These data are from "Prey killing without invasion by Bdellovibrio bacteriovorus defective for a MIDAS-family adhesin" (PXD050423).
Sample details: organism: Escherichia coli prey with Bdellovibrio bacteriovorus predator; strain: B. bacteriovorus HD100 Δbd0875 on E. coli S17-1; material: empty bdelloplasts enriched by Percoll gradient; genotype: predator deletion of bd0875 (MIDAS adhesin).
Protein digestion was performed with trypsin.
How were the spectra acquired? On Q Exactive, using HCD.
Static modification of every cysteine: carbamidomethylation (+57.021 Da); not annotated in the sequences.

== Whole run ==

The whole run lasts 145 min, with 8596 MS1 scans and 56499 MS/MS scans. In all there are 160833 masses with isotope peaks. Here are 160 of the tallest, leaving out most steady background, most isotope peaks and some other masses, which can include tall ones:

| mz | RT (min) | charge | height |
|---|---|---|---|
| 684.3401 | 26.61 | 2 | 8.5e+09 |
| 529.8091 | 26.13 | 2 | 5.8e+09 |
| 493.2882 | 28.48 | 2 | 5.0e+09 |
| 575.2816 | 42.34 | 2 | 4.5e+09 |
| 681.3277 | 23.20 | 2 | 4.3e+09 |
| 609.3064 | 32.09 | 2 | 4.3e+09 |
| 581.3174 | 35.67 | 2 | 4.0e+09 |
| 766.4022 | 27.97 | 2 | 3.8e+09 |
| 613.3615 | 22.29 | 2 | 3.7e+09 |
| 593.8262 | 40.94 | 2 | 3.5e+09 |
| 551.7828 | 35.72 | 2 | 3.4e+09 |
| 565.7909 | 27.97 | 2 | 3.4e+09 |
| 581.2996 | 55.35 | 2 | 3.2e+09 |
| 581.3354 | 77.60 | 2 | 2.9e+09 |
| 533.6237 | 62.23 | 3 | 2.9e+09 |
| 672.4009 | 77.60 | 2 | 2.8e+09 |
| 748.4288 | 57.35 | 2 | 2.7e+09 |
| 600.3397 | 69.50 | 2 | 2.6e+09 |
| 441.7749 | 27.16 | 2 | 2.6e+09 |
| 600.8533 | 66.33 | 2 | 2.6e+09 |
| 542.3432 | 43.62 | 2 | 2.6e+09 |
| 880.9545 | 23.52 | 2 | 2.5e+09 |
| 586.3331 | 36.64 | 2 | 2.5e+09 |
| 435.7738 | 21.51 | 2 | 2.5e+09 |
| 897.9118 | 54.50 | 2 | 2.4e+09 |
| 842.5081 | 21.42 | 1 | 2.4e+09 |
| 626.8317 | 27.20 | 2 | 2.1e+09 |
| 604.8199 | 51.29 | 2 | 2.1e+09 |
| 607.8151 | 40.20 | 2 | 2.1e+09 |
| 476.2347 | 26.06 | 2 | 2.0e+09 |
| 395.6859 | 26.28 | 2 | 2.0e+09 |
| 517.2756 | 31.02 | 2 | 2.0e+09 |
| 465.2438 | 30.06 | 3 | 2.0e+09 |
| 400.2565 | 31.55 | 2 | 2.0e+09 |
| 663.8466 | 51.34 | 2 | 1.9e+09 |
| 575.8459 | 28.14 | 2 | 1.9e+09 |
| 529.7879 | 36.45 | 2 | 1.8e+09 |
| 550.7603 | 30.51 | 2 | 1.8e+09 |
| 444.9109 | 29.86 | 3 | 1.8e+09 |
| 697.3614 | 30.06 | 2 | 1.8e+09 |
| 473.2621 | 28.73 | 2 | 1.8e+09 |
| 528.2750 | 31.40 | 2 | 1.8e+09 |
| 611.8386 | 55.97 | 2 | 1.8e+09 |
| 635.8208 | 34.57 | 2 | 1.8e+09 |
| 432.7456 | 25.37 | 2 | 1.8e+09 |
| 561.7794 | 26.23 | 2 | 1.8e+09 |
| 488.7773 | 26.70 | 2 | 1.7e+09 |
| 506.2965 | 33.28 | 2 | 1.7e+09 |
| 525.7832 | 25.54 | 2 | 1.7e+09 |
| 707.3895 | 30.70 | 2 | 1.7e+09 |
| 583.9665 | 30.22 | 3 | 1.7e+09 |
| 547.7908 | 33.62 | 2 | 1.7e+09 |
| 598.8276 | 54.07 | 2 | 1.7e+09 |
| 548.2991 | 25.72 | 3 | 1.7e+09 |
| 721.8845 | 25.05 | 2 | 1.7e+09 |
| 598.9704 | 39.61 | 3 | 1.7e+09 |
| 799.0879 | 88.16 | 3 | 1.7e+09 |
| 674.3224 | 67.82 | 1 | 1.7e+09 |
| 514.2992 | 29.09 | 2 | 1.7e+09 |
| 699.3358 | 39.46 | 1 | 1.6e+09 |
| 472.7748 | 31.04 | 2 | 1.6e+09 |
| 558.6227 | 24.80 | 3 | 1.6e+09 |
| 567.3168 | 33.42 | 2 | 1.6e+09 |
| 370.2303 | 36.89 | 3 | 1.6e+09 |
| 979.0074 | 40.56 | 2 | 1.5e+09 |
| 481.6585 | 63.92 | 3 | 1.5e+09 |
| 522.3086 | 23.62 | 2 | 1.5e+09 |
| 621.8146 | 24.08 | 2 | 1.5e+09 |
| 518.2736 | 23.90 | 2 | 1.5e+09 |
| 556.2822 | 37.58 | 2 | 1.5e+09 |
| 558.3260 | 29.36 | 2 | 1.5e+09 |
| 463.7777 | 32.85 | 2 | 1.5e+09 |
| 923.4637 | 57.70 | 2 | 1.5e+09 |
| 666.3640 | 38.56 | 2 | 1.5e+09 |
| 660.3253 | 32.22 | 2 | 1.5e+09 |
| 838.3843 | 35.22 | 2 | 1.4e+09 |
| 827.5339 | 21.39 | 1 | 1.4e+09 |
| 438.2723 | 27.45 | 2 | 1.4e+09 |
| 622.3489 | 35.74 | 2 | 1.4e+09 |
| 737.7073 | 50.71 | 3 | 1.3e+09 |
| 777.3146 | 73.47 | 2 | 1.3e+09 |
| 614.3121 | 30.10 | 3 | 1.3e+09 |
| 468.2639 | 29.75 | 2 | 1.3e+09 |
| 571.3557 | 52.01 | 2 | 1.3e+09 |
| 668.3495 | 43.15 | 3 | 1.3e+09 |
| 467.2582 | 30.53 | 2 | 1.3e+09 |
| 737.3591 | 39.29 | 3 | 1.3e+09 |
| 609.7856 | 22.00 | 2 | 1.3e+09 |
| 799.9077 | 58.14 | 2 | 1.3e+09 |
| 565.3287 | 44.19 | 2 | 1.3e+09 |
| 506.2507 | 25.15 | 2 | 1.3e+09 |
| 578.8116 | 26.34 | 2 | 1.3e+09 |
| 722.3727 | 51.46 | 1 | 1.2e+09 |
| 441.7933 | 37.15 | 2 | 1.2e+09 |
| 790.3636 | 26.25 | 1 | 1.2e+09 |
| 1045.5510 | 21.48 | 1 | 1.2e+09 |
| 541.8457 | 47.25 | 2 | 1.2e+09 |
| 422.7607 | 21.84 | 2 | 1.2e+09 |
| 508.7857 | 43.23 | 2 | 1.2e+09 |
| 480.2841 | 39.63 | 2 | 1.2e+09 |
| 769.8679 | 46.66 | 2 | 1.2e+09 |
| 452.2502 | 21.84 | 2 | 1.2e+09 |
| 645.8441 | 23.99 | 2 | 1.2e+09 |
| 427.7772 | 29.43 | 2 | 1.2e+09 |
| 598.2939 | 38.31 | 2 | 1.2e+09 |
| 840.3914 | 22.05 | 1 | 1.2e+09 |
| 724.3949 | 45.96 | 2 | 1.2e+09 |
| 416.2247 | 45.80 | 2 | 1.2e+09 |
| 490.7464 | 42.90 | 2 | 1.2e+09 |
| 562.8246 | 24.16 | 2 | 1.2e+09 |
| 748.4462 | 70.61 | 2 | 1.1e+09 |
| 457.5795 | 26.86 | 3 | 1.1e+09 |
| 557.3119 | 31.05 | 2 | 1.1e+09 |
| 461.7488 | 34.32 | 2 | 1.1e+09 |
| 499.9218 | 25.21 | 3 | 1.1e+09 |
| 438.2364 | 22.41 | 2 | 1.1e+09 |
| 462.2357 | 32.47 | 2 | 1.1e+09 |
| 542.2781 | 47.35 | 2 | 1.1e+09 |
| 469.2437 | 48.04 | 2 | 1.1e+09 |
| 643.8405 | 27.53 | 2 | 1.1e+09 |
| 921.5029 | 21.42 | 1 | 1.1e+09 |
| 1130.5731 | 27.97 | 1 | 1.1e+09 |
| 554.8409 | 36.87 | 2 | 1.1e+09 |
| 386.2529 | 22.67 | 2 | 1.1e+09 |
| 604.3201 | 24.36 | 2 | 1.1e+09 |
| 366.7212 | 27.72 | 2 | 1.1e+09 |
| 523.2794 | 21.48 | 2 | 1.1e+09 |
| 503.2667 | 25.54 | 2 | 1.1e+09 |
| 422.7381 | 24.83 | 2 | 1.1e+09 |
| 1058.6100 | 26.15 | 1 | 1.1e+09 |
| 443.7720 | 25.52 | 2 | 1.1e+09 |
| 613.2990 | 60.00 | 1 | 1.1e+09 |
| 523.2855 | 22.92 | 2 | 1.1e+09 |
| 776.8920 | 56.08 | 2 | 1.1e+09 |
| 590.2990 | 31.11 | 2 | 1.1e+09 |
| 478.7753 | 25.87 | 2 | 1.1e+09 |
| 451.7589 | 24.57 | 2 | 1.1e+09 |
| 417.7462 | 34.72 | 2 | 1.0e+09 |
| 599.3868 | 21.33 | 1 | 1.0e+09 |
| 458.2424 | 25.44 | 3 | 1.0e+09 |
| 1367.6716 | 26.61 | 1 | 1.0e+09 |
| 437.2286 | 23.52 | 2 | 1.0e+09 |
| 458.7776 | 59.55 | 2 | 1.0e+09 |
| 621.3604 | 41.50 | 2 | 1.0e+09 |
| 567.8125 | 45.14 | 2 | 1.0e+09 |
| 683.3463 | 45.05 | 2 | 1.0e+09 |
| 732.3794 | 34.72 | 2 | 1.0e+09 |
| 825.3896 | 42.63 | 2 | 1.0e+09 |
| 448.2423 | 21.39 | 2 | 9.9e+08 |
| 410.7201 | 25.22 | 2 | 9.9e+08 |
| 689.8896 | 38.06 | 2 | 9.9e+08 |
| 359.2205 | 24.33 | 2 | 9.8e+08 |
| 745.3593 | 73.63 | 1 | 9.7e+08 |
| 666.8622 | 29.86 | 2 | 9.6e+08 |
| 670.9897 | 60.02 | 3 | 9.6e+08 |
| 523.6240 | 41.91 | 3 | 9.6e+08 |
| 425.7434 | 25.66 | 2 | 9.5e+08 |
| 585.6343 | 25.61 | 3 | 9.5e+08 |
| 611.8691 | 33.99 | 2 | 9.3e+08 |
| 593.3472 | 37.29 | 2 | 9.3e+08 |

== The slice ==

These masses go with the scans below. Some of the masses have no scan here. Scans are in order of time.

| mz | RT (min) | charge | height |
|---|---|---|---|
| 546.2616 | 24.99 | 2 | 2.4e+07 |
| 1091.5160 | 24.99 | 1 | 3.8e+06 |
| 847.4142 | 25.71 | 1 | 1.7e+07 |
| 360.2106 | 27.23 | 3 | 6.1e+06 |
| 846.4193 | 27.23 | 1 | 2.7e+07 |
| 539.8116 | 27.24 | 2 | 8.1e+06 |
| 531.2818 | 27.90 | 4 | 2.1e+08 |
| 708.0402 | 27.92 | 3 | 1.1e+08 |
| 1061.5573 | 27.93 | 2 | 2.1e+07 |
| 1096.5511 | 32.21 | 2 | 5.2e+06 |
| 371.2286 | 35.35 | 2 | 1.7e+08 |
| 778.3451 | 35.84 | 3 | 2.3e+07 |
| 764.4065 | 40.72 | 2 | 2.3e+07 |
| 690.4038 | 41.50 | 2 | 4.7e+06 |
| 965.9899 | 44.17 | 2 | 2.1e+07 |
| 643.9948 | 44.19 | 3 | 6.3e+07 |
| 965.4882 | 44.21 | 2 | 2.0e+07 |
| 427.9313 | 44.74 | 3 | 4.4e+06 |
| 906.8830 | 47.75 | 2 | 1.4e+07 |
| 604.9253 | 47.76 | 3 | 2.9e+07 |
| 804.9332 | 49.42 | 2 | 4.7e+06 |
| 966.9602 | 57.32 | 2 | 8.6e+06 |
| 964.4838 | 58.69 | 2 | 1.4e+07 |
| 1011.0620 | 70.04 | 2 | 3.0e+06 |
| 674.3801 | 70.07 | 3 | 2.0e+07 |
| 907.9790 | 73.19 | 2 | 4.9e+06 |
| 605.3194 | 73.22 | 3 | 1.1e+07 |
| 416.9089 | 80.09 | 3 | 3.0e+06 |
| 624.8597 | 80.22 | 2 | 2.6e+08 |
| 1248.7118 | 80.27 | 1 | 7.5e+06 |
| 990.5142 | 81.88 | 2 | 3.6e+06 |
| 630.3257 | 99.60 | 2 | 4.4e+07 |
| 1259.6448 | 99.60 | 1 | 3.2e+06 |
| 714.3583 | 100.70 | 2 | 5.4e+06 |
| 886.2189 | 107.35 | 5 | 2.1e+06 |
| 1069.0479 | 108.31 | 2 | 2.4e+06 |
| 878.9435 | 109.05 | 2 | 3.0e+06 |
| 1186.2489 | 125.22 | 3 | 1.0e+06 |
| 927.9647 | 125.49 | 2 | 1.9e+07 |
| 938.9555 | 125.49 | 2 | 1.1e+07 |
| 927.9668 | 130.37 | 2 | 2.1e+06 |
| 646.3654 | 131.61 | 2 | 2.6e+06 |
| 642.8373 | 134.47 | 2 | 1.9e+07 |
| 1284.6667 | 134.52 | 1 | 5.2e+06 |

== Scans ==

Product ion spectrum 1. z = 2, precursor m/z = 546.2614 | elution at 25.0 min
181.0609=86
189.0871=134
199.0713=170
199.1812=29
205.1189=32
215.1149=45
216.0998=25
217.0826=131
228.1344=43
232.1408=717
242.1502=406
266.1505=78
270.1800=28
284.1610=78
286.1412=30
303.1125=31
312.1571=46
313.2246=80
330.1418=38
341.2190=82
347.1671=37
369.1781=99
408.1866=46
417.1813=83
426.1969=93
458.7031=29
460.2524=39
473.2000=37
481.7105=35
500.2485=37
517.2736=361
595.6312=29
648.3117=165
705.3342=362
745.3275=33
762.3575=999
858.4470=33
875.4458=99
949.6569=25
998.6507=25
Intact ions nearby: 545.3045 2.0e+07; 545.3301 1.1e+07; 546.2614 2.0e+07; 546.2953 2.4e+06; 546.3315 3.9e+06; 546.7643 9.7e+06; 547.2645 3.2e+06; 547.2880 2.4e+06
Top hit: ESIGGMGLDGR (prob. 0.99)
Fragment annotation: a2 (189.0871); b2-H2O (199.0713); y2-NH3 (215.1149); b2 (217.0826); internal-IGG (228.1344); y2 (232.1408); internal-GLD (286.1412); internal-GGMG (303.1125); b3-H2O (312.1571); y3-NH3 (330.1418); y3 (347.1671); b4-H2O (369.1781); internal-MGLD (417.1813); b5-H2O (426.1969); y4 (460.2524); y5-NH3 (500.2485); y5 (517.2736); y6 (648.3117); y7 (705.3342); y8-NH3 (745.3275); y8 (762.3575); y9 (875.4458)

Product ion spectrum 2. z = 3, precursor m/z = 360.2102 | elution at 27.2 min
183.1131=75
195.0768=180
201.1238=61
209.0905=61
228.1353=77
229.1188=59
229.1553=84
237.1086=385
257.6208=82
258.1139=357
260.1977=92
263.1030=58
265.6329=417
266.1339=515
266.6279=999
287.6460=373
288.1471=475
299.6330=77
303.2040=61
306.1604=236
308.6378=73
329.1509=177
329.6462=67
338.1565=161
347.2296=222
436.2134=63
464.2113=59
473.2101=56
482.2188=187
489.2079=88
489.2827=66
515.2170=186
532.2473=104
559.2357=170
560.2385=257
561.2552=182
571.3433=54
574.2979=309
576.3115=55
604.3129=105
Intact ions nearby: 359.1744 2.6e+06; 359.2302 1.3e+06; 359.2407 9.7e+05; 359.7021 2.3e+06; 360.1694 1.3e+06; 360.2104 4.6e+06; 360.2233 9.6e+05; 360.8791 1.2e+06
Top hit: VKFDELSLK (prob. 0.90)
Fragment annotation: y2 (260.1977); y3 (347.2296); y5-H2O (571.3433)

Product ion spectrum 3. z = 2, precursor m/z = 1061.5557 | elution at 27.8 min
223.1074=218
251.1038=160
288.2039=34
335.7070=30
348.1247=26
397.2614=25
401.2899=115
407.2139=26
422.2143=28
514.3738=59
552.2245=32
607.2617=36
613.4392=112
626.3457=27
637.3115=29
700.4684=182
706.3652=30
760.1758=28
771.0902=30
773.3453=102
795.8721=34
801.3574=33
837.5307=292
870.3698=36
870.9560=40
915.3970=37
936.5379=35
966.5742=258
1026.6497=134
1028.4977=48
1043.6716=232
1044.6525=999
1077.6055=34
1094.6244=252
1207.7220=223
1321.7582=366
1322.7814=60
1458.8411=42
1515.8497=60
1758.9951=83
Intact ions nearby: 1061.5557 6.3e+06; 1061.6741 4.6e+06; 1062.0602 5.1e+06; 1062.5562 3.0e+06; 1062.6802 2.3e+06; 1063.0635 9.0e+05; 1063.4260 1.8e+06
Top hit: SYIGGEGHNLQEHSVILIR (prob. 0.99)
Fragment annotation: a2 (223.1074); b2 (251.1038); y2 (288.2039); y3 (401.2899); internal-GHNL (422.2143); y4 (514.3738); b6 (607.2617); y5 (613.4392); y6 (700.4684); b15-H2O²⁺ (795.8721); b8 (801.3574); y7 (837.5307); y16-H2O²⁺ (870.9560); b9 (915.3970); y8 (966.5742); b10 (1028.4977); y9-NH3 (1077.6055); y9 (1094.6244); y10 (1207.7220); y11 (1321.7582); y12 (1458.8411); y13 (1515.8497)

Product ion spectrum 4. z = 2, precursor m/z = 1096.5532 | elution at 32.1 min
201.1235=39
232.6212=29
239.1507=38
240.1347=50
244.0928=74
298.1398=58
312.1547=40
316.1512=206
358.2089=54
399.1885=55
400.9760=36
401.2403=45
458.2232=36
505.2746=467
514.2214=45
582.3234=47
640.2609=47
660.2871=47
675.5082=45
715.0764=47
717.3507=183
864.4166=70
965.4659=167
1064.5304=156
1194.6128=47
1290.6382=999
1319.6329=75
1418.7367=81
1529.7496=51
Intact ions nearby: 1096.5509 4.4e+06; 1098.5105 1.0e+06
Top hit: ISDLTDQKPEVTFPDTQTR picked at isotope +1 (prob. 0.99)
Fragment annotation: b2 (201.1235); internal-DQ (244.0928); b3-H2O (298.1398); b3 (316.1512); internal-LTDQ (458.2232); y4 (505.2746); y6 (717.3507); y7 (864.4166); y8 (965.4659); y9 (1064.5304); y11 (1290.6382); y12 (1418.7367); y13-NH3 (1529.7496)

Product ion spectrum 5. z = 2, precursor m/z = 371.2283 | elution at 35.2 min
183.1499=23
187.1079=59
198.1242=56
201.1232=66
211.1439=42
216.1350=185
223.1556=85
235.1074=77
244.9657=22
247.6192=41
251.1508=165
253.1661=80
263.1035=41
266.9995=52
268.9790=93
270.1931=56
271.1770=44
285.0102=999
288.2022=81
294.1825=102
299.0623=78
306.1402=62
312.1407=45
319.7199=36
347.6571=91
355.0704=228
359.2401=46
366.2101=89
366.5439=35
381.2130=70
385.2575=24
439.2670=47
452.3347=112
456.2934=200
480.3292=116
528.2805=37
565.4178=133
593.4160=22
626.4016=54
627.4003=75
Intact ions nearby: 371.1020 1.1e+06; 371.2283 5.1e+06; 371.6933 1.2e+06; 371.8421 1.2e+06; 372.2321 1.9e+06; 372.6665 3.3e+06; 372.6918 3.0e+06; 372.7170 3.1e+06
Top hit: none found

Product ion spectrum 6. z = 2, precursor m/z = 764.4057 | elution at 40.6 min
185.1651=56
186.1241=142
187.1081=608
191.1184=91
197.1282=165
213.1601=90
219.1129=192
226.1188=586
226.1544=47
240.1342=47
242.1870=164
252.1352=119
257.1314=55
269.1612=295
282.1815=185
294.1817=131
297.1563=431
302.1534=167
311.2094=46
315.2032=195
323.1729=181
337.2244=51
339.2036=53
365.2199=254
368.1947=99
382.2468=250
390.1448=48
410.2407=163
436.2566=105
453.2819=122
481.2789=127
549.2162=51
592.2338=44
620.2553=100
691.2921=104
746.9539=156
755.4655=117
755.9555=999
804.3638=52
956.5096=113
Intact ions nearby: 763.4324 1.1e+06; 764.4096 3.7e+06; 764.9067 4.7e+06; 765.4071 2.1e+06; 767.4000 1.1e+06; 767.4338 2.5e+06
Top hit: AGPALAAGCTMVLKPA (prob. 0.85); other (prob. 0.15)
Fragment annotation: y2 (187.1081); b3 (226.1188); a4 (269.1612); internal-PAL (282.1815); b4 (297.1563); y3 (315.2032); internal-GPAL (339.2036); a5 (382.2468); internal-AGCT (390.1448); b5 (410.2407); a6 (453.2819); b6 (481.2789)

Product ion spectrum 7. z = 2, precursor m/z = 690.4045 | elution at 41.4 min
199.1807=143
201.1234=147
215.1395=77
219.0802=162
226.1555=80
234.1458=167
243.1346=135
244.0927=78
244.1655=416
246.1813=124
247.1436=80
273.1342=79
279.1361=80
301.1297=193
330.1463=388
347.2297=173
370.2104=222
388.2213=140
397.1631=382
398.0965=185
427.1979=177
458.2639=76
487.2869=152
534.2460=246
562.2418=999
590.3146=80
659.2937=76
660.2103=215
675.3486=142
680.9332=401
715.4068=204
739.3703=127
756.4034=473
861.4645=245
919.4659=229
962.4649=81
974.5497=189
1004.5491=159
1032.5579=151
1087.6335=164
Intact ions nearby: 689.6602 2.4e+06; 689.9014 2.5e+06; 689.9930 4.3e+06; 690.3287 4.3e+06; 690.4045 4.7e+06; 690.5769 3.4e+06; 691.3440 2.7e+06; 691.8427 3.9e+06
Top hit: KYLLASLDQSLK picked at isotope +1 (prob. 0.85); other (prob. 0.15)
Fragment annotation: y3 (347.2297); b3-NH3 (388.2213); y4-NH3 (458.2639); y5 (590.3146); y8 (861.4645); y9 (974.5497); b9 (1032.5579); y10 (1087.6335)

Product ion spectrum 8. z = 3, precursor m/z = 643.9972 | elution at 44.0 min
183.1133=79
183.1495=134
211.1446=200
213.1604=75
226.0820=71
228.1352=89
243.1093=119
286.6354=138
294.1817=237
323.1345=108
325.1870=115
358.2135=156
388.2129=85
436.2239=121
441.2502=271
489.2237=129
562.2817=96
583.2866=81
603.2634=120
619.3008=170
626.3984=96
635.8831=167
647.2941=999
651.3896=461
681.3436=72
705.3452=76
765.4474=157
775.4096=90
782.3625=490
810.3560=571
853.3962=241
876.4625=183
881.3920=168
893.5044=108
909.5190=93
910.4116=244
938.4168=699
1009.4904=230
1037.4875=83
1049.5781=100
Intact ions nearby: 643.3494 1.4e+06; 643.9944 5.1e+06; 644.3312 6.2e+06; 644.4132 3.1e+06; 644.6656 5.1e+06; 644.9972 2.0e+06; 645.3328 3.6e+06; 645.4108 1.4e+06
Top hit: RSMNTGYAGVQNPLFFK (prob. 0.90)
Fragment annotation: internal-PL-CO (183.1495); internal-PL (211.1446); internal-VQ (228.1352); internal-QN (243.1093); b5-H2O²⁺ (286.6354); y2 (294.1817); internal-NPL (325.1870); internal-PLF (358.2135); y3 (441.2502); b4 (489.2237); a6 (619.3008); b6 (647.2941); y5 (651.3896); a7 (782.3625); b7 (810.3560); a8 (853.3962); y7-NH3 (876.4625); b8 (881.3920); b9 (938.4168); a10 (1009.4904); b10 (1037.4875); y9 (1049.5781)

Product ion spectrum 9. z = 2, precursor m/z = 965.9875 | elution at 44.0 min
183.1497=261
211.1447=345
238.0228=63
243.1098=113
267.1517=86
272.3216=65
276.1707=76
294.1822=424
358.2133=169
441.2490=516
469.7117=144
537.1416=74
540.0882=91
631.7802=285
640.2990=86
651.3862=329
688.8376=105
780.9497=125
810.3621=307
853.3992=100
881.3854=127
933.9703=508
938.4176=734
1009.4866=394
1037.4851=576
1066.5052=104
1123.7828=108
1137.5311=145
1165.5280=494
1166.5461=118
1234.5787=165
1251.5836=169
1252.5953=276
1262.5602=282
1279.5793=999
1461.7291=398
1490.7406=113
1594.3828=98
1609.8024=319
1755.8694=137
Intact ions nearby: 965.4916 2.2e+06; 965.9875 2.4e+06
Top hit: RSMNTGYAGVQNPLFFK picked at isotope +1 (prob. 0.99)
Fragment annotation: internal-PL-CO (183.1497); internal-PL (211.1447); internal-QN (243.1098); y2-H2O (276.1707); y2 (294.1822); internal-PLF (358.2133); y3 (441.2490); b9²⁺ (469.7117); b12-NH3²⁺ (631.7802); b12²⁺ (640.2990); y5 (651.3862); b7 (810.3621); a8 (853.3992); b8 (881.3854); b9 (938.4176); a10 (1009.4866); b10 (1037.4851); b11 (1165.5280); a12 (1251.5836); a12 13C (1252.5953); b12-NH3 (1262.5602); b12 (1279.5793); y16-H2O (1755.8694)

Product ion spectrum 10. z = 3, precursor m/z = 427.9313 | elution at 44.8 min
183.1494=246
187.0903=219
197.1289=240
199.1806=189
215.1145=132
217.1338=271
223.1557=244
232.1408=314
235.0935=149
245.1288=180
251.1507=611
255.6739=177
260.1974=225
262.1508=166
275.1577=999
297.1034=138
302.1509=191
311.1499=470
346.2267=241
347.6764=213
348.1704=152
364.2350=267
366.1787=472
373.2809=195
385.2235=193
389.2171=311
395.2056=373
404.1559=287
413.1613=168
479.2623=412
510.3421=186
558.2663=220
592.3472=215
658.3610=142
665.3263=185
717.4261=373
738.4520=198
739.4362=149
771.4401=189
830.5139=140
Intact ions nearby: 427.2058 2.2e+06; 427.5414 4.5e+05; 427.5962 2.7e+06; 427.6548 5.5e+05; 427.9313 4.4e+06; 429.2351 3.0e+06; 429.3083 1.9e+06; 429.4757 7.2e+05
Top hit: GLLAPITDVVKR (prob. 0.60); KGPFIDLHLLK picked at isotope +1 (prob. 0.20); other (prob. 0.20)
Different peptides fit this precursor.
Fragment annotation (best match): y6 (717.4261); y7 (830.5139)

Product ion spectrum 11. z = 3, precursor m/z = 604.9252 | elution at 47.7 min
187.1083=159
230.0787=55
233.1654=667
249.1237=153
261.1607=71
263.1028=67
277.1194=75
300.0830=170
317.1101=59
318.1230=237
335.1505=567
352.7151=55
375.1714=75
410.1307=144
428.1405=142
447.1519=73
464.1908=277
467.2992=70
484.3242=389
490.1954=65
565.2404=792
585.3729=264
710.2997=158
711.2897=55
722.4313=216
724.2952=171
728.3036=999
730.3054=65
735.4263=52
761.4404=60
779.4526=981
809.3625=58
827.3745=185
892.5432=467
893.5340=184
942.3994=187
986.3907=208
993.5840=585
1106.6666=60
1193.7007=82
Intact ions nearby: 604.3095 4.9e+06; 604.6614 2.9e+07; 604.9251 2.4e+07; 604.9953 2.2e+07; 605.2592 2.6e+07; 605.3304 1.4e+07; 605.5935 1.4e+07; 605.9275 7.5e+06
Top hit: MKDDSFFDVYTECR (prob. 0.99)
Fragment annotation: internal-FD (263.1028); y2-NH3 (318.1230); y2 (335.1505); b3 (375.1714); y3 (464.1908); b4 (490.1954); y4 (565.2404); y5-H2O (710.2997); y5-NH3 (711.2897); b6 (724.2952); y5 (728.3036); y6-H2O (809.3625); y6 (827.3745); y7 (942.3994); b8 (986.3907)

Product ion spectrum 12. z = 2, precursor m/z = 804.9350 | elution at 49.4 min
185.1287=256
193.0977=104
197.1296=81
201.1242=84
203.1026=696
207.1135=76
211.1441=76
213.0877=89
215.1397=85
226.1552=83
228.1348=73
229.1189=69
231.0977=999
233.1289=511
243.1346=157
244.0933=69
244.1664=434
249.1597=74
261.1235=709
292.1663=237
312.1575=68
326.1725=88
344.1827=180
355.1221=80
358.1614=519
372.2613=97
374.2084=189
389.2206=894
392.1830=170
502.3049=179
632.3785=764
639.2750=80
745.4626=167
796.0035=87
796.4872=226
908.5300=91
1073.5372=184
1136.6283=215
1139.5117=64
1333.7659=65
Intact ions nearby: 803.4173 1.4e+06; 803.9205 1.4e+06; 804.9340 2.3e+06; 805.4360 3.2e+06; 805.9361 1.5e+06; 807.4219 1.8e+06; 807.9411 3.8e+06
Top hit: TELEDLYLPYKPK (prob. 0.90)
Fragment annotation: internal-DL-CO (201.1242); a2 (203.1026); internal-LP (211.1441); b2-H2O (213.0877); internal-EL-CO (215.1397); y2-H2O (226.1552); internal-DL (229.1189); b2 (231.0977); internal-PY-CO (233.1289); internal-EL (243.1346); y2 (244.1664); internal-PY (261.1235); internal-YK (292.1663); b3-H2O (326.1725); b3 (344.1827); internal-LED (358.1614); y3 (372.2613); internal-YLP (374.2084); internal-PYK (389.2206); internal-DLY (392.1830); internal-LPYK (502.3049); y5 (632.3785); y6 (745.4626); y7 (908.5300); y9 (1136.6283)

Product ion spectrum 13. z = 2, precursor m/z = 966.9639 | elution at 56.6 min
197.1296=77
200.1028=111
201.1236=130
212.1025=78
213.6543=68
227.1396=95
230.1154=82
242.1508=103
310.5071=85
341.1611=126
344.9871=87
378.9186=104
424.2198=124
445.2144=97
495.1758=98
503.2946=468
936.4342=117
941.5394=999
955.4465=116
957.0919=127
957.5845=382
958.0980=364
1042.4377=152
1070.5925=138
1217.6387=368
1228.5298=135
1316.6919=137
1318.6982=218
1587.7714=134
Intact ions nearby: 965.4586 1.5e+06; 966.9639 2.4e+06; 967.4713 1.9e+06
Top hit: AEDNGQTFEPLIDVQTR (prob. 0.90)
Fragment annotation: internal-QT-H2O (212.1025); internal-QT (230.1154); y4 (503.2946); y8 (941.5394); y9 (1070.5925); y10 (1217.6387); y11 (1318.6982)

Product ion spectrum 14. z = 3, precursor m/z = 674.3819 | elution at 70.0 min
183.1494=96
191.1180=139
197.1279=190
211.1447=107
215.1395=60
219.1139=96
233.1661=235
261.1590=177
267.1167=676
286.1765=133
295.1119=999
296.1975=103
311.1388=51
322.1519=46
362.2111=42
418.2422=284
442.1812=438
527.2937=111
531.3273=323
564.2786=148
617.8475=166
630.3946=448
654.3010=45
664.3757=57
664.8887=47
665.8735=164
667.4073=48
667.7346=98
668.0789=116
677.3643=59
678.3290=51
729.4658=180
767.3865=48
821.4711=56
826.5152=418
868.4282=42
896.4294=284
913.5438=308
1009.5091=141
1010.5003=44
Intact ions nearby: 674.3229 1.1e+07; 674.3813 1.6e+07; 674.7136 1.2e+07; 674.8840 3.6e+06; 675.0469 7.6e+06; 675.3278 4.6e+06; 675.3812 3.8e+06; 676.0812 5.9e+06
Top hit: AFNPSHLEIVSPVVIGSVR (prob. 0.99)
Fragment annotation: a2 (191.1180); b2 (219.1139); internal-PVV (296.1975); internal-PSH (322.1519); y4 (418.2422); y5 (531.3273); internal-PSHLE (564.2786); y6 (630.3946); b6 (654.3010); internal-PSHLEI (677.3643); y7 (729.4658); b7 (767.3865); y8 (826.5152); a8 (868.4282); b8 (896.4294); y9 (913.5438); b9 (1009.5091)

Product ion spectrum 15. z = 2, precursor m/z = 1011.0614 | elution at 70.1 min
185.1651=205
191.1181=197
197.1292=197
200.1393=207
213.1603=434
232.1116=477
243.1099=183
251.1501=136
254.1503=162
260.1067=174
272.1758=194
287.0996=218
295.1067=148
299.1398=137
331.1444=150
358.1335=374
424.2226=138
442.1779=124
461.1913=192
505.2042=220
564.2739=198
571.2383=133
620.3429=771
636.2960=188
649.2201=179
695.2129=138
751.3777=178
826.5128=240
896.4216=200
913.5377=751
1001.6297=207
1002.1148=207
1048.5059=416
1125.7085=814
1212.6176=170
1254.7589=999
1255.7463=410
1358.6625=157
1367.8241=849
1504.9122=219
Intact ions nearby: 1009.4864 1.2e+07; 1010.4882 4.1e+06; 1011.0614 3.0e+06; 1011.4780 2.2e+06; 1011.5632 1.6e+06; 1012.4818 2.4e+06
Same neutral mass as scan 14, in a different charge state and at about the same time. Recurring here: scan 14's b8, y8 and y9.
Top hit: AFNPSHLEIVSPVVIGSVR (prob. 0.85); other (prob. 0.15)
Fragment annotation: a2 (191.1181); internal-PSHLE (564.2739); b6-H2O (636.2960); y8 (826.5128); b8 (896.4216); y9 (913.5377); y11 (1125.7085); y12 (1254.7589); y13 (1367.8241); y14 (1504.9122)

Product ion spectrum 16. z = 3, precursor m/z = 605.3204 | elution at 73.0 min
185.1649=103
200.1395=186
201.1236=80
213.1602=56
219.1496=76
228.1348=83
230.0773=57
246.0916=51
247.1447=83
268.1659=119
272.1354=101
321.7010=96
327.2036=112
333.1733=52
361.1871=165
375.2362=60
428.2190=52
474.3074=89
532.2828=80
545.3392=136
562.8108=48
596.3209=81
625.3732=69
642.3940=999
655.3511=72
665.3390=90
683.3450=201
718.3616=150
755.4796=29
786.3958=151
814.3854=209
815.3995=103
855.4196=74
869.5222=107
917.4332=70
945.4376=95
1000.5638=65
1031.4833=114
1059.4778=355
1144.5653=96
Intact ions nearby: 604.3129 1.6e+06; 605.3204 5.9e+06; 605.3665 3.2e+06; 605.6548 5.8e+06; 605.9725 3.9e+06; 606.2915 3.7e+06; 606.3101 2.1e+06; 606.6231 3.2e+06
Top hit: RDPLNSMMNIPAVLSR (prob. 0.99)
Fragment annotation: internal-VL-CO (185.1649); internal-LN-CO (200.1395); internal-LS (201.1236); internal-VL (213.1602); internal-LN (228.1348); internal-MN (246.0916); internal-PAV (268.1659); b2 (272.1354); y6²⁺ (321.7010); b6-H2O²⁺ (333.1733); y3 (375.2362); y4 (474.3074); y5 (545.3392); b5 (596.3209); y6-NH3 (625.3732); y6 (642.3940); a6 (655.3511); b6-H2O (665.3390); b6 (683.3450); y7 (755.4796); a7 (786.3958); b7 (814.3854); y8 (869.5222); a8 (917.4332); b8 (945.4376); y9 (1000.5638); a9 (1031.4833); b9 (1059.4778)

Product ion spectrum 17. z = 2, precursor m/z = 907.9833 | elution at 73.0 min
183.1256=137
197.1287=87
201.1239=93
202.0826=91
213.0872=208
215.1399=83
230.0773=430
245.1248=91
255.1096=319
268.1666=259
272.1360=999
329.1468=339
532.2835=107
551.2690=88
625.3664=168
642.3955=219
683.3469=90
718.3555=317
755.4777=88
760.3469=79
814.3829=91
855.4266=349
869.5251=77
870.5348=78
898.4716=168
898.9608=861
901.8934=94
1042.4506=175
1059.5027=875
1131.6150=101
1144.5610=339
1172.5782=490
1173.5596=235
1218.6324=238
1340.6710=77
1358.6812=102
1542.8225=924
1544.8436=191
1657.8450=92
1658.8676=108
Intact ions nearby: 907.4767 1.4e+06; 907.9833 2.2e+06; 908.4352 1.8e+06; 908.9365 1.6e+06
Top hit: RDPLNSMMNIPAVLSR picked at isotope +1 (prob. 0.90)
Fragment annotation: internal-LS (201.1239); internal-NS (202.0826); internal-DP (213.0872); y2-NH3 (245.1248); b2-NH3 (255.1096); internal-PAV (268.1666); b2 (272.1360); y6-NH3 (625.3664); y6 (642.3955); b6 (683.3469); y7 (755.4777); b7 (814.3829); y8 (869.5251); y8 13C (870.5348); parent-H2O²⁺ (898.4716); parent-NH3²⁺ (898.9608); b9-NH3 (1042.4506); y10 (1131.6150); a10 (1144.5610); b10 (1172.5782); y11 (1218.6324); b12 (1340.6710); y14 (1542.8225); y15 (1657.8450)

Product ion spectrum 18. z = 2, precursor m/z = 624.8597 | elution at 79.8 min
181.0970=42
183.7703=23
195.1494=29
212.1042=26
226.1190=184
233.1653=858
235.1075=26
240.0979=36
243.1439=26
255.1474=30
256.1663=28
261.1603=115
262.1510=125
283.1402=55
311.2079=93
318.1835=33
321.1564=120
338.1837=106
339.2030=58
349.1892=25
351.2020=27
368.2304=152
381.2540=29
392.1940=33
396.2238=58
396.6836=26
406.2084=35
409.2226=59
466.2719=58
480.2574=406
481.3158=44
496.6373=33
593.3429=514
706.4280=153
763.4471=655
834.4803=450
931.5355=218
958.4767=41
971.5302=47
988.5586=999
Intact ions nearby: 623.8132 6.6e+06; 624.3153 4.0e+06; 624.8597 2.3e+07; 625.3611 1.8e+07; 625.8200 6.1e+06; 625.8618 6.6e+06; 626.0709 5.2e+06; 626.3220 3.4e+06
Top hit: FIGPAGLLAAYR (prob. 0.99)
Fragment annotation: internal-GPA (226.1190); a2 (233.1653); internal-AY (235.1075); internal-LAA (256.1663); b2 (261.1603); internal-GPAG (283.1402); b3 (318.1835); y2-NH3 (321.1564); y2 (338.1837); internal-IGPA (339.2030); y3-NH3 (392.1940); y3 (409.2226); y9²⁺ (466.2719); y4 (480.2574); y5 (593.3429); y6 (706.4280); y7 (763.4471); y8 (834.4803); y9 (931.5355); y10-NH3 (971.5302); y10 (988.5586)

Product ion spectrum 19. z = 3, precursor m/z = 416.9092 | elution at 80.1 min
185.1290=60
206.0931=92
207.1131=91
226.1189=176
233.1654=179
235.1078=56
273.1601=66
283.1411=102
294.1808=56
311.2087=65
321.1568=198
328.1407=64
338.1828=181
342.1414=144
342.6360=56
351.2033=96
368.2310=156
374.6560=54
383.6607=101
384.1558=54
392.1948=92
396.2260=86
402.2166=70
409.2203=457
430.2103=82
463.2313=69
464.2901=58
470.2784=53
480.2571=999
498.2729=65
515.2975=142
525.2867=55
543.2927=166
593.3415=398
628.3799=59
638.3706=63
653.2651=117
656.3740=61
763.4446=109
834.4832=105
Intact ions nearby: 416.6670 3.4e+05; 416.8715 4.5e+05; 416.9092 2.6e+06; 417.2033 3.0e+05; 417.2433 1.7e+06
The same neutral mass as scan 18, in a different charge state and at about the same time. The peaks in common include scan 18's y2, y3, y4, y5, y7 and y8.
Top hit: FIGPAGLLAAYR (prob. 0.99)
Fragment annotation: internal-LA (185.1290); internal-AY-CO (207.1131); internal-GPA (226.1189); a2 (233.1654); internal-AY (235.1078); internal-GPAG (283.1411); y2-NH3 (321.1568); y2 (338.1828); y3-NH3 (392.1948); y3 (409.2203); y4-NH3 (463.2313); y4 (480.2571); a6 (515.2975); b6-H2O (525.2867); b6 (543.2927); y5 (593.3415); a7 (628.3799); b7-H2O (638.3706); b7 (656.3740); y7 (763.4446); y8 (834.4832)

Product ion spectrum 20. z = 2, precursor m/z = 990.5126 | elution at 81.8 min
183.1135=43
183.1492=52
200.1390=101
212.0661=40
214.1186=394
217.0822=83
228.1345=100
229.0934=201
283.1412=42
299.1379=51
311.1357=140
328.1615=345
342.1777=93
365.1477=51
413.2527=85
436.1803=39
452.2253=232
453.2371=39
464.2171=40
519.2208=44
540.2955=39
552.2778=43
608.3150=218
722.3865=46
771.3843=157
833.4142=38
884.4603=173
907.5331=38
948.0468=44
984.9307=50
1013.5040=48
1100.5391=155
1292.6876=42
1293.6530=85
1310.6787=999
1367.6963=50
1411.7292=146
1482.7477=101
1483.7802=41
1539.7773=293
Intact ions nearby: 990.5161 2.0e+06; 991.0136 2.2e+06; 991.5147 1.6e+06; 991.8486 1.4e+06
Top hit: VNNLGATPLSELYGVYNR (prob. 0.99)
Fragment annotation: internal-NL-CO (200.1390); b2 (214.1186); internal-SE (217.0822); internal-NL (228.1345); internal-NN (229.0934); b3-NH3 (311.1357); b3 (328.1615); internal-NNL (342.1777); y3 (452.2253); b6-NH3 (552.2778); y5 (608.3150); y6 (771.3843); y7 (884.4603); y8 (1013.5040); y9 (1100.5391); y11-NH3 (1293.6530); y11 (1310.6787); y12 (1411.7292); y13 (1482.7477); y14 (1539.7773)

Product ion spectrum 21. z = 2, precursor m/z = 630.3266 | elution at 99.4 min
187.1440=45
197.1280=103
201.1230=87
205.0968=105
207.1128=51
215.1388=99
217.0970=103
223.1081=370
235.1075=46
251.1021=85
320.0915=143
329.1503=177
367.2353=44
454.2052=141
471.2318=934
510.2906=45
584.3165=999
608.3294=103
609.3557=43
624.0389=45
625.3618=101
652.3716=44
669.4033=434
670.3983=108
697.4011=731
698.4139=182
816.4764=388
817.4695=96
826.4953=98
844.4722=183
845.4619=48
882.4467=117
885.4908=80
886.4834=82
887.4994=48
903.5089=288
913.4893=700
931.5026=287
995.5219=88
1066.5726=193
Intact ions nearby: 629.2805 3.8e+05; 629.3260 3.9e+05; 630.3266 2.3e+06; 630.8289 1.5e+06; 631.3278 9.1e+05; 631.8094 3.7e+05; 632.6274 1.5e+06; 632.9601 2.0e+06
Top hit: RAGADLIFSYF (prob. 0.99)
Fragment annotation: internal-FS-CO (207.1128); internal-FS-H2O (217.0970); internal-SY-CO (223.1081); internal-FS (235.1075); internal-SY (251.1021); y2 (329.1503); b5-NH3 (454.2052); b5 (471.2318); b6 (584.3165); a7 (669.4033); b7 (697.4011); a8 (816.4764); b8 (844.4722); a9 (903.5089); b9-H2O (913.4893); b9 (931.5026)

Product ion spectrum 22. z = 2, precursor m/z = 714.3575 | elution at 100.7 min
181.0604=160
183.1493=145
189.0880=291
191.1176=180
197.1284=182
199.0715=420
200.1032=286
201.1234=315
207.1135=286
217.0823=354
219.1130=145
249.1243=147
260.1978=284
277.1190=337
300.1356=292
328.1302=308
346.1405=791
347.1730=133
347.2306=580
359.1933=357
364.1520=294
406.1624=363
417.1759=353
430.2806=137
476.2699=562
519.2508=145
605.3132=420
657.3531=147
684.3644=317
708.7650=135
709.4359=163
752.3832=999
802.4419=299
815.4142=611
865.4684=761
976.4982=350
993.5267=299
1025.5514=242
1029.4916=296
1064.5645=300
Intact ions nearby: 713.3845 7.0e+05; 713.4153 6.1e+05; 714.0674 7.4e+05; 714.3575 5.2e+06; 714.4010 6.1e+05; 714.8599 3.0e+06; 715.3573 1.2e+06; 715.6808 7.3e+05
Top hit: ESFAQLFEESLK (prob. 0.99)
Fragment annotation: a2 (189.0880); internal-FA-CO (191.1176); b2-H2O (199.0715); internal-AQ (200.1032); internal-SL (201.1234); b2 (217.0823); internal-FA (219.1130); internal-FE-CO (249.1243); y2 (260.1978); internal-FE (277.1190); b3-H2O (346.1405); internal-FAQ (347.1730); y3 (347.2306); b3 (364.1520); internal-FEE (406.1624); b4-H2O (417.1759); y4 (476.2699); y5 (605.3132); y6 (752.3832); y7 (865.4684); y8-NH3 (976.4982); y8 (993.5267); y9 (1064.5645)

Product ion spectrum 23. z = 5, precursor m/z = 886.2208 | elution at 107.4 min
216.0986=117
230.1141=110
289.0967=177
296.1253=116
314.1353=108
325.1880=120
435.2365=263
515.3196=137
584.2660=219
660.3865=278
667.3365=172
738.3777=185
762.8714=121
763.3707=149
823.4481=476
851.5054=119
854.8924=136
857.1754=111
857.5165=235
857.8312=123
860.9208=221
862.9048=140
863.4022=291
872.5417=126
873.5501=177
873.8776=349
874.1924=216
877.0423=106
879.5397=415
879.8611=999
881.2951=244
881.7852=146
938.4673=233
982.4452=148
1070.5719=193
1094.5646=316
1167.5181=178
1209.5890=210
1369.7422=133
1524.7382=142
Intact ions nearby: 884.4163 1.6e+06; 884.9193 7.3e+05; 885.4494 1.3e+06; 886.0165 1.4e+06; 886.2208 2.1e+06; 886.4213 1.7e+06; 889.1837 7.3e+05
Top hit: NPQVDIAEDNAFFPSEYSLSQYTSPVSDLDGVDYPKPYR picked at isotope +3 (prob. 0.90)
Fragment annotation: internal-PSE-H2O (296.1253); internal-PSE (314.1353); internal-PQV (325.1880); y3 (435.2365); y5 (660.3865); b6 (667.3365); b7 (738.3777); y13²⁺ (762.8714); y13²⁺ 13C (763.3707); y6 (823.4481); y15²⁺ (860.9208); y7 (938.4673); b9 (982.4452); y9 (1094.5646); b11 (1167.5181); y10 (1209.5890); y13 (1524.7382)

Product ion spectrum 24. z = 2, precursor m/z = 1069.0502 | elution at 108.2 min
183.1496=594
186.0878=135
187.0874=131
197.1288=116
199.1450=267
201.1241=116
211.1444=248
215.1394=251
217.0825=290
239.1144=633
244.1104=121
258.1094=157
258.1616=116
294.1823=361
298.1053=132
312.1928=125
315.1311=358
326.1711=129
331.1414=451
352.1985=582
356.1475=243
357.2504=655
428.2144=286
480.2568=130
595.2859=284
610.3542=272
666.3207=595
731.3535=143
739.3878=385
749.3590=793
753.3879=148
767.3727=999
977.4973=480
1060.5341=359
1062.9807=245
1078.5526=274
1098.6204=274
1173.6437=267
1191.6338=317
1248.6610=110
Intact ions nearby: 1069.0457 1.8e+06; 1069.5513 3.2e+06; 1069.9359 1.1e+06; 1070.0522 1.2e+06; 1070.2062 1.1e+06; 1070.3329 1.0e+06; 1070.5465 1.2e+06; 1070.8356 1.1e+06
Top hit: THLQDATPLTLGQEISGWVA (prob. 0.99)
Fragment annotation: internal-PL-CO (183.1496); internal-GQ (186.0878); internal-LT-H2O (197.1288); internal-IS (201.1241); internal-PL (211.1444); internal-LT (215.1394); b2 (239.1144); internal-GW (244.1104); internal-QE (258.1094); internal-TPL-H2O (294.1823); internal-TPL (312.1928); internal-QDA (315.1311); internal-SGW (331.1414); b3 (352.1985); internal-LQDA (428.2144); b4 (480.2568); b5 (595.2859); internal-PLTLGQ (610.3542); b6 (666.3207); b7-H2O (749.3590); b14²⁺ (753.3879); b7 (767.3727); b9 (977.4973); parent-NH3²⁺ (1060.5341); b10 (1078.5526); b11 (1191.6338); b12 (1248.6610)

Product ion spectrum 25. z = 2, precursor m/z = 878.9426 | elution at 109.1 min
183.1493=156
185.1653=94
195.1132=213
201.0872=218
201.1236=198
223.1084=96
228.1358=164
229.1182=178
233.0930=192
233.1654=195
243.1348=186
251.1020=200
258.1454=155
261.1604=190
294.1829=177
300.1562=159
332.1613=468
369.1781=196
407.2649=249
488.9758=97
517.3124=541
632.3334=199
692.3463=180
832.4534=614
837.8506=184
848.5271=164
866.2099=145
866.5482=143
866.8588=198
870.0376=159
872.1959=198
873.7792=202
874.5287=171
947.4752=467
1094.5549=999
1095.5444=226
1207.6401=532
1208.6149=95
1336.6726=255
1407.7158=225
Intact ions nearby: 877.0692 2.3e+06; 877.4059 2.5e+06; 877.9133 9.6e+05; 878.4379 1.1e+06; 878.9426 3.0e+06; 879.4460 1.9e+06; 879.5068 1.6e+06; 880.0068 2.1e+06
Top hit: YSVAEIFDSIDLTQR (prob. 0.99)
Fragment annotation: internal-AE (201.0872); internal-SI (201.1236); a2 (223.1084); internal-ID (229.1182); b2-H2O (233.0930); internal-IF-CO (233.1654); internal-EI (243.1348); b2 (251.1020); internal-SVA (258.1454); internal-IF (261.1604); internal-VAE (300.1562); b3-H2O (332.1613); y4 (517.3124); y5 (632.3334); y7 (832.4534); y8 (947.4752); y9 (1094.5549); y10 (1207.6401); y11 (1336.6726); y12 (1407.7158)

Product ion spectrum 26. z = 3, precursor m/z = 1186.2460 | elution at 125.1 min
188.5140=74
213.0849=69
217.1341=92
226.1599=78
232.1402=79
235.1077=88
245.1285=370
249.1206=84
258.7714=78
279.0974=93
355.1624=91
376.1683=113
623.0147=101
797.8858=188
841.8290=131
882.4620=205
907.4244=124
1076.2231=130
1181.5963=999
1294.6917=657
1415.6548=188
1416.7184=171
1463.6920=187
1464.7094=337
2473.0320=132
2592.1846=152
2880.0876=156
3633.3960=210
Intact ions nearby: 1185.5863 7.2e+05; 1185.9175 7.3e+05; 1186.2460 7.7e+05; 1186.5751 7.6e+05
Top hit: RGAPNCLLLADLPFM(+15.99)AYATPEQAFENAATVMR picked at isotope +2 (prob. 0.40); RGAPNCLLLADLPFMAYATPEQAFENAATVM(+15.99)R picked at isotope +2 (prob. 0.20); other (prob. 0.40)
Localization is not certain.
Fragment annotation (best match): internal-AY (235.1077); y4-NH3²⁺ (245.1285); internal-PEQ (355.1624); b8 (882.4620); b11 (1181.5963); b12 (1294.6917); y13 (1463.6920)

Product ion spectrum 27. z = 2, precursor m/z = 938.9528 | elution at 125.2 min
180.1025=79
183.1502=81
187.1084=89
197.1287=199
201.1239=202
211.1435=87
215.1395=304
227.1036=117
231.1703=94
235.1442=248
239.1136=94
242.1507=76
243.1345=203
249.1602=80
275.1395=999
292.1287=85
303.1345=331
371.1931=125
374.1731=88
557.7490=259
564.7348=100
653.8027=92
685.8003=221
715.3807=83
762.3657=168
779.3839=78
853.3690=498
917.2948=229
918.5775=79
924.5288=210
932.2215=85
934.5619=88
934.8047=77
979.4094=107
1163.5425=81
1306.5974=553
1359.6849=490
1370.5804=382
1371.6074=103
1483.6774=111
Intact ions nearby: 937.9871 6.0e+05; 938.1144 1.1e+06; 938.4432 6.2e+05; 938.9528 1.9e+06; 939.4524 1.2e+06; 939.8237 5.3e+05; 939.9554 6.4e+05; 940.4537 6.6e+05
Top hit: LEQM(+15.99)PVNEYLDLYVI with a sodium ion in place of a proton (+21.982 Da) (unlocalised) (prob. 0.90)
Fragment annotation: a2 (215.1395); y2 (231.1703); b2 (243.1345); b3 (371.1931); b8 (979.4094); b11-CH4SO (1306.5974); y11 (1359.6849); b11 (1370.5804); b12 (1483.6774)

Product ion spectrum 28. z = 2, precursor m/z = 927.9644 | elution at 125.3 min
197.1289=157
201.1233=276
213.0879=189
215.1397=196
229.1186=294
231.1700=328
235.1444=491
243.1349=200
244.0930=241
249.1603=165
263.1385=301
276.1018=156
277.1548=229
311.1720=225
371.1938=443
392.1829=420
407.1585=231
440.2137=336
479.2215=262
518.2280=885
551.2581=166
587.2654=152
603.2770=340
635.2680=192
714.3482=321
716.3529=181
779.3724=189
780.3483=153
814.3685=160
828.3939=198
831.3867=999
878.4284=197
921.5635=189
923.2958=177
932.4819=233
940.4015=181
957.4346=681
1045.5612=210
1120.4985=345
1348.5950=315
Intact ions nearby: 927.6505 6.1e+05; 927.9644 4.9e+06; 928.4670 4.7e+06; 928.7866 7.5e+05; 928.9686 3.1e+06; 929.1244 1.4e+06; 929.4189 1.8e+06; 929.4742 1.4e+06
Compared with scan 27, this peptide measures about 21.98 Da lighter. The peaks in common include that scan's b2, b3 and y2. Moved by the same mass: scan 27's b8 to 957.4346.
Top hit: LEQM(+15.99)PVNEYLDLYVI (prob. 0.99)
Fragment annotation: a2 (215.1397); y2 (231.1700); b2 (243.1349); internal-PVN (311.1720); b3 (371.1938); internal-YLD (392.1829); internal-NEY (407.1585); internal-PVNE (440.2137); b4 (518.2280); internal-PVNEY (603.2770); b6 (714.3482); b7 (828.3939); b8-NH3 (940.4015); b8 (957.4346); b9 (1120.4985)

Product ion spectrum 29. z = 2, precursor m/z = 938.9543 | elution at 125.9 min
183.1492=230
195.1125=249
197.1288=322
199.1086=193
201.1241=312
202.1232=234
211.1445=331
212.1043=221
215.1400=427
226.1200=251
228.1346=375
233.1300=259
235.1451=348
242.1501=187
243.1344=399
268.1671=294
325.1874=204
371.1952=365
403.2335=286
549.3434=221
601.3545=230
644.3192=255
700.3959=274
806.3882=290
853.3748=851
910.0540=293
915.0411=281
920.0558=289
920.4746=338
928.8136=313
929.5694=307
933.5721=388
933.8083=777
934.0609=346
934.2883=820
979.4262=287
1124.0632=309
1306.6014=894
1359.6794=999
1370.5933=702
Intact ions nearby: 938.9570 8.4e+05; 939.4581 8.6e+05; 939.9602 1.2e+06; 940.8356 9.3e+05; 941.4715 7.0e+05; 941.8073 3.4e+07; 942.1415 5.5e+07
Top hit: LEQM(+15.99)PVNEYLDLYVI plus a sodium ion in place of a proton (+21.982 Da), site not determined (prob. 0.40); other (prob. 0.60)
Fragment annotation: a2 (215.1400); b2 (243.1344); b3 (371.1952); y7 (920.4746); b11-CH4SO (1306.6014); y11 (1359.6794); b11 (1370.5933)

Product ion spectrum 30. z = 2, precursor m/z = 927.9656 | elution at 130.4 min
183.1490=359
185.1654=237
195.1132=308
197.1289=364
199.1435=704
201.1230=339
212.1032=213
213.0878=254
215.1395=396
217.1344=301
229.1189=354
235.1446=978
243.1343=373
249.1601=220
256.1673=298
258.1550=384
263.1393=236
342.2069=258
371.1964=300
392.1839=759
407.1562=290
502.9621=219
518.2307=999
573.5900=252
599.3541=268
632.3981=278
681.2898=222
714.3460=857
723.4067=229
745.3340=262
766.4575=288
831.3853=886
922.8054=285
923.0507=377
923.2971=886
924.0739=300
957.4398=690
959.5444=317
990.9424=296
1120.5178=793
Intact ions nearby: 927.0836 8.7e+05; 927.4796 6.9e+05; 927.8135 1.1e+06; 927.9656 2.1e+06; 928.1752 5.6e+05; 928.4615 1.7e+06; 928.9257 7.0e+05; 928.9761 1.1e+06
The same precursor as scan 28, but 5 min later. Shared peaks include that scan's b2, b3, b4, b6, b8 and b9.
Top hit: LEQM(+15.99)PVNEYLDLYVI (prob. 0.90)
Fragment annotation: a2 (215.1395); b2 (243.1343); internal-LDL (342.2069); b3 (371.1964); internal-YLD (392.1839); internal-NEY (407.1562); b4 (518.2307); b6 (714.3460); b8 (957.4398); b9 (1120.5178)

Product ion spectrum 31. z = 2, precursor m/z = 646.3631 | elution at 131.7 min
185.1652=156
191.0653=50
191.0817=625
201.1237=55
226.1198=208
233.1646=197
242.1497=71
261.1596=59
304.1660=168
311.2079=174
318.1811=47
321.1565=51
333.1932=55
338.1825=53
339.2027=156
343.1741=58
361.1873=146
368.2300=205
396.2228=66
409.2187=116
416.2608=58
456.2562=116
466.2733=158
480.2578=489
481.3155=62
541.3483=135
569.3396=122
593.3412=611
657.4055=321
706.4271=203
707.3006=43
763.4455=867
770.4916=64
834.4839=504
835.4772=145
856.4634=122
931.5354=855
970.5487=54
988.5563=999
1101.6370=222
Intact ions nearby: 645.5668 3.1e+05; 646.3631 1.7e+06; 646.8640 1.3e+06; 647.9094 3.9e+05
Compared with scan 19, the neutral mass is about 43.01 Da heavier. The peaks in common include that scan's y2, y3, y4, y5, y7 and y8.
Top hit: (+43.01)-FIGPAGLLAAYR (prob. 0.90)
Fragment annotation: b1 (191.0817); internal-GPA (226.1198); internal-AGL (242.1497); b2 (304.1660); y2-NH3 (321.1565); a3 (333.1932); y2 (338.1825); internal-IGPA (339.2027); b3-H2O (343.1741); b3 (361.1873); y3 (409.2187); y9²⁺ (466.2733); y4 (480.2578); y5 (593.3412); y6 (706.4271); y7 (763.4455); y8 (834.4839); y9 (931.5354); y10 (988.5563); y11 (1101.6370)

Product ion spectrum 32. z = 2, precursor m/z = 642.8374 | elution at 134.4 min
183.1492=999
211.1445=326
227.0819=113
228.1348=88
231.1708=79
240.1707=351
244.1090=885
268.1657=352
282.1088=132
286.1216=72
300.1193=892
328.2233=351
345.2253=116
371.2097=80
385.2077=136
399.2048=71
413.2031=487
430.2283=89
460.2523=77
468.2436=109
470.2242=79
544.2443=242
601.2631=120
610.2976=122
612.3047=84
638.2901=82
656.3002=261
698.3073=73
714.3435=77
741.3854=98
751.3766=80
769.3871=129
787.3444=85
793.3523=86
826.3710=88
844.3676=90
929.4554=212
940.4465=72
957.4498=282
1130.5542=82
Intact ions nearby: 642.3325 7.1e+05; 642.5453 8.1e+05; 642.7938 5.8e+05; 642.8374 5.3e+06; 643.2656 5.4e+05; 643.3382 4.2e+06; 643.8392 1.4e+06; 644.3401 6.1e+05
Top hit: WGLPSDLMGPIV (prob. 0.90)
Fragment annotation: y2 (231.1708); b2 (244.1090); internal-GLP (268.1657); internal-PSD-H2O (282.1088); internal-MGP (286.1216); internal-PSD (300.1193); y3 (328.2233); internal-LMGP (399.2048); internal-LPSD (413.2031); internal-PSDLM (544.2443); internal-PSDLMG (601.2631); b6-H2O (638.2901); b6 (656.3002); b7-H2O (751.3766); b7 (769.3871); a9 (929.4554); b9 (957.4498)

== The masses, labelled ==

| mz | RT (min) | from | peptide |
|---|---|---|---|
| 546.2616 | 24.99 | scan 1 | ESIGGMGLDGR |
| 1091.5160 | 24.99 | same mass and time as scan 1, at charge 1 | ESIGGMGLDGR |
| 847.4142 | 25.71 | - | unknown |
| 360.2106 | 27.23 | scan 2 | VKFDELSLK |
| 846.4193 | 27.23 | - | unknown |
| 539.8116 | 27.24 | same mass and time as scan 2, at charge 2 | VKFDELSLK |
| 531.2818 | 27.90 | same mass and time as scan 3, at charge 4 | SYIGGEGHNLQEHSVILIR |
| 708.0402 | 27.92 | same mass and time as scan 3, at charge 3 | SYIGGEGHNLQEHSVILIR |
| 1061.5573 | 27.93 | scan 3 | SYIGGEGHNLQEHSVILIR |
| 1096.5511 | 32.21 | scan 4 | ISDLTDQKPEVTFPDTQTR picked at isotope +1 |
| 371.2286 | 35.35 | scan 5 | unknown |
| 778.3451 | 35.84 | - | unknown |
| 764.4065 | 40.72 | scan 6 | AGPALAAGCTMVLKPA |
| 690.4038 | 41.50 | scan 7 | KYLLASLDQSLK picked at isotope +1 |
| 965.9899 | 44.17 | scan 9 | RSMNTGYAGVQNPLFFK picked at isotope +1 |
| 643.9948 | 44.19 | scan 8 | RSMNTGYAGVQNPLFFK |
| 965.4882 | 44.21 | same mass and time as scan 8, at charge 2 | RSMNTGYAGVQNPLFFK |
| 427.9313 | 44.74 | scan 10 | GLLAPITDVVKR (uncertain) |
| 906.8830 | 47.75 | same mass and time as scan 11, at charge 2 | MKDDSFFDVYTECR |
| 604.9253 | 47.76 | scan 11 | MKDDSFFDVYTECR |
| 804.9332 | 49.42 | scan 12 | TELEDLYLPYKPK |
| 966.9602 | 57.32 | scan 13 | AEDNGQTFEPLIDVQTR |
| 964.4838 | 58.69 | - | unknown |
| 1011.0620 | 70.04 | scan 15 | AFNPSHLEIVSPVVIGSVR |
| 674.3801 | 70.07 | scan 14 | AFNPSHLEIVSPVVIGSVR |
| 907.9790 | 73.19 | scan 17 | RDPLNSMMNIPAVLSR picked at isotope +1 |
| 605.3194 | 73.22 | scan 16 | RDPLNSMMNIPAVLSR |
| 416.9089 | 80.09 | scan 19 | FIGPAGLLAAYR |
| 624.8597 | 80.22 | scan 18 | FIGPAGLLAAYR |
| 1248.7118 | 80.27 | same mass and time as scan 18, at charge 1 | FIGPAGLLAAYR |
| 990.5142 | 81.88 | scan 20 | VNNLGATPLSELYGVYNR |
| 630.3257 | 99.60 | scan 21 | RAGADLIFSYF |
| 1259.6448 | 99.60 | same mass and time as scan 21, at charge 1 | RAGADLIFSYF |
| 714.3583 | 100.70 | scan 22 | ESFAQLFEESLK |
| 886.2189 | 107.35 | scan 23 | NPQVDIAEDNAFFPSEYSLSQYTSPVSDLDGVDYPKPYR picked at isotope +3 |
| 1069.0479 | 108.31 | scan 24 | THLQDATPLTLGQEISGWVA |
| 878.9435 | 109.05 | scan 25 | YSVAEIFDSIDLTQR |
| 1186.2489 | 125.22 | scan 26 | RGAPNCLLLADLPFM(+15.99)AYATPEQAFENAATVMR picked at isotope +2 (only a guess) |
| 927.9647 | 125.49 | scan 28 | LEQM(+15.99)PVNEYLDLYVI |
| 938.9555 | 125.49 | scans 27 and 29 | LEQM(+15.99)PVNEYLDLYVI, carrying a sodium ion in place of a proton (+21.982 Da) at an undetermined site |
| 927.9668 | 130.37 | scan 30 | LEQM(+15.99)PVNEYLDLYVI |
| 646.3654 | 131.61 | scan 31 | (+43.01)-FIGPAGLLAAYR |
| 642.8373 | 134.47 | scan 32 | WGLPSDLMGPIV |
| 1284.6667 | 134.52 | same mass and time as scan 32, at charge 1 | WGLPSDLMGPIV |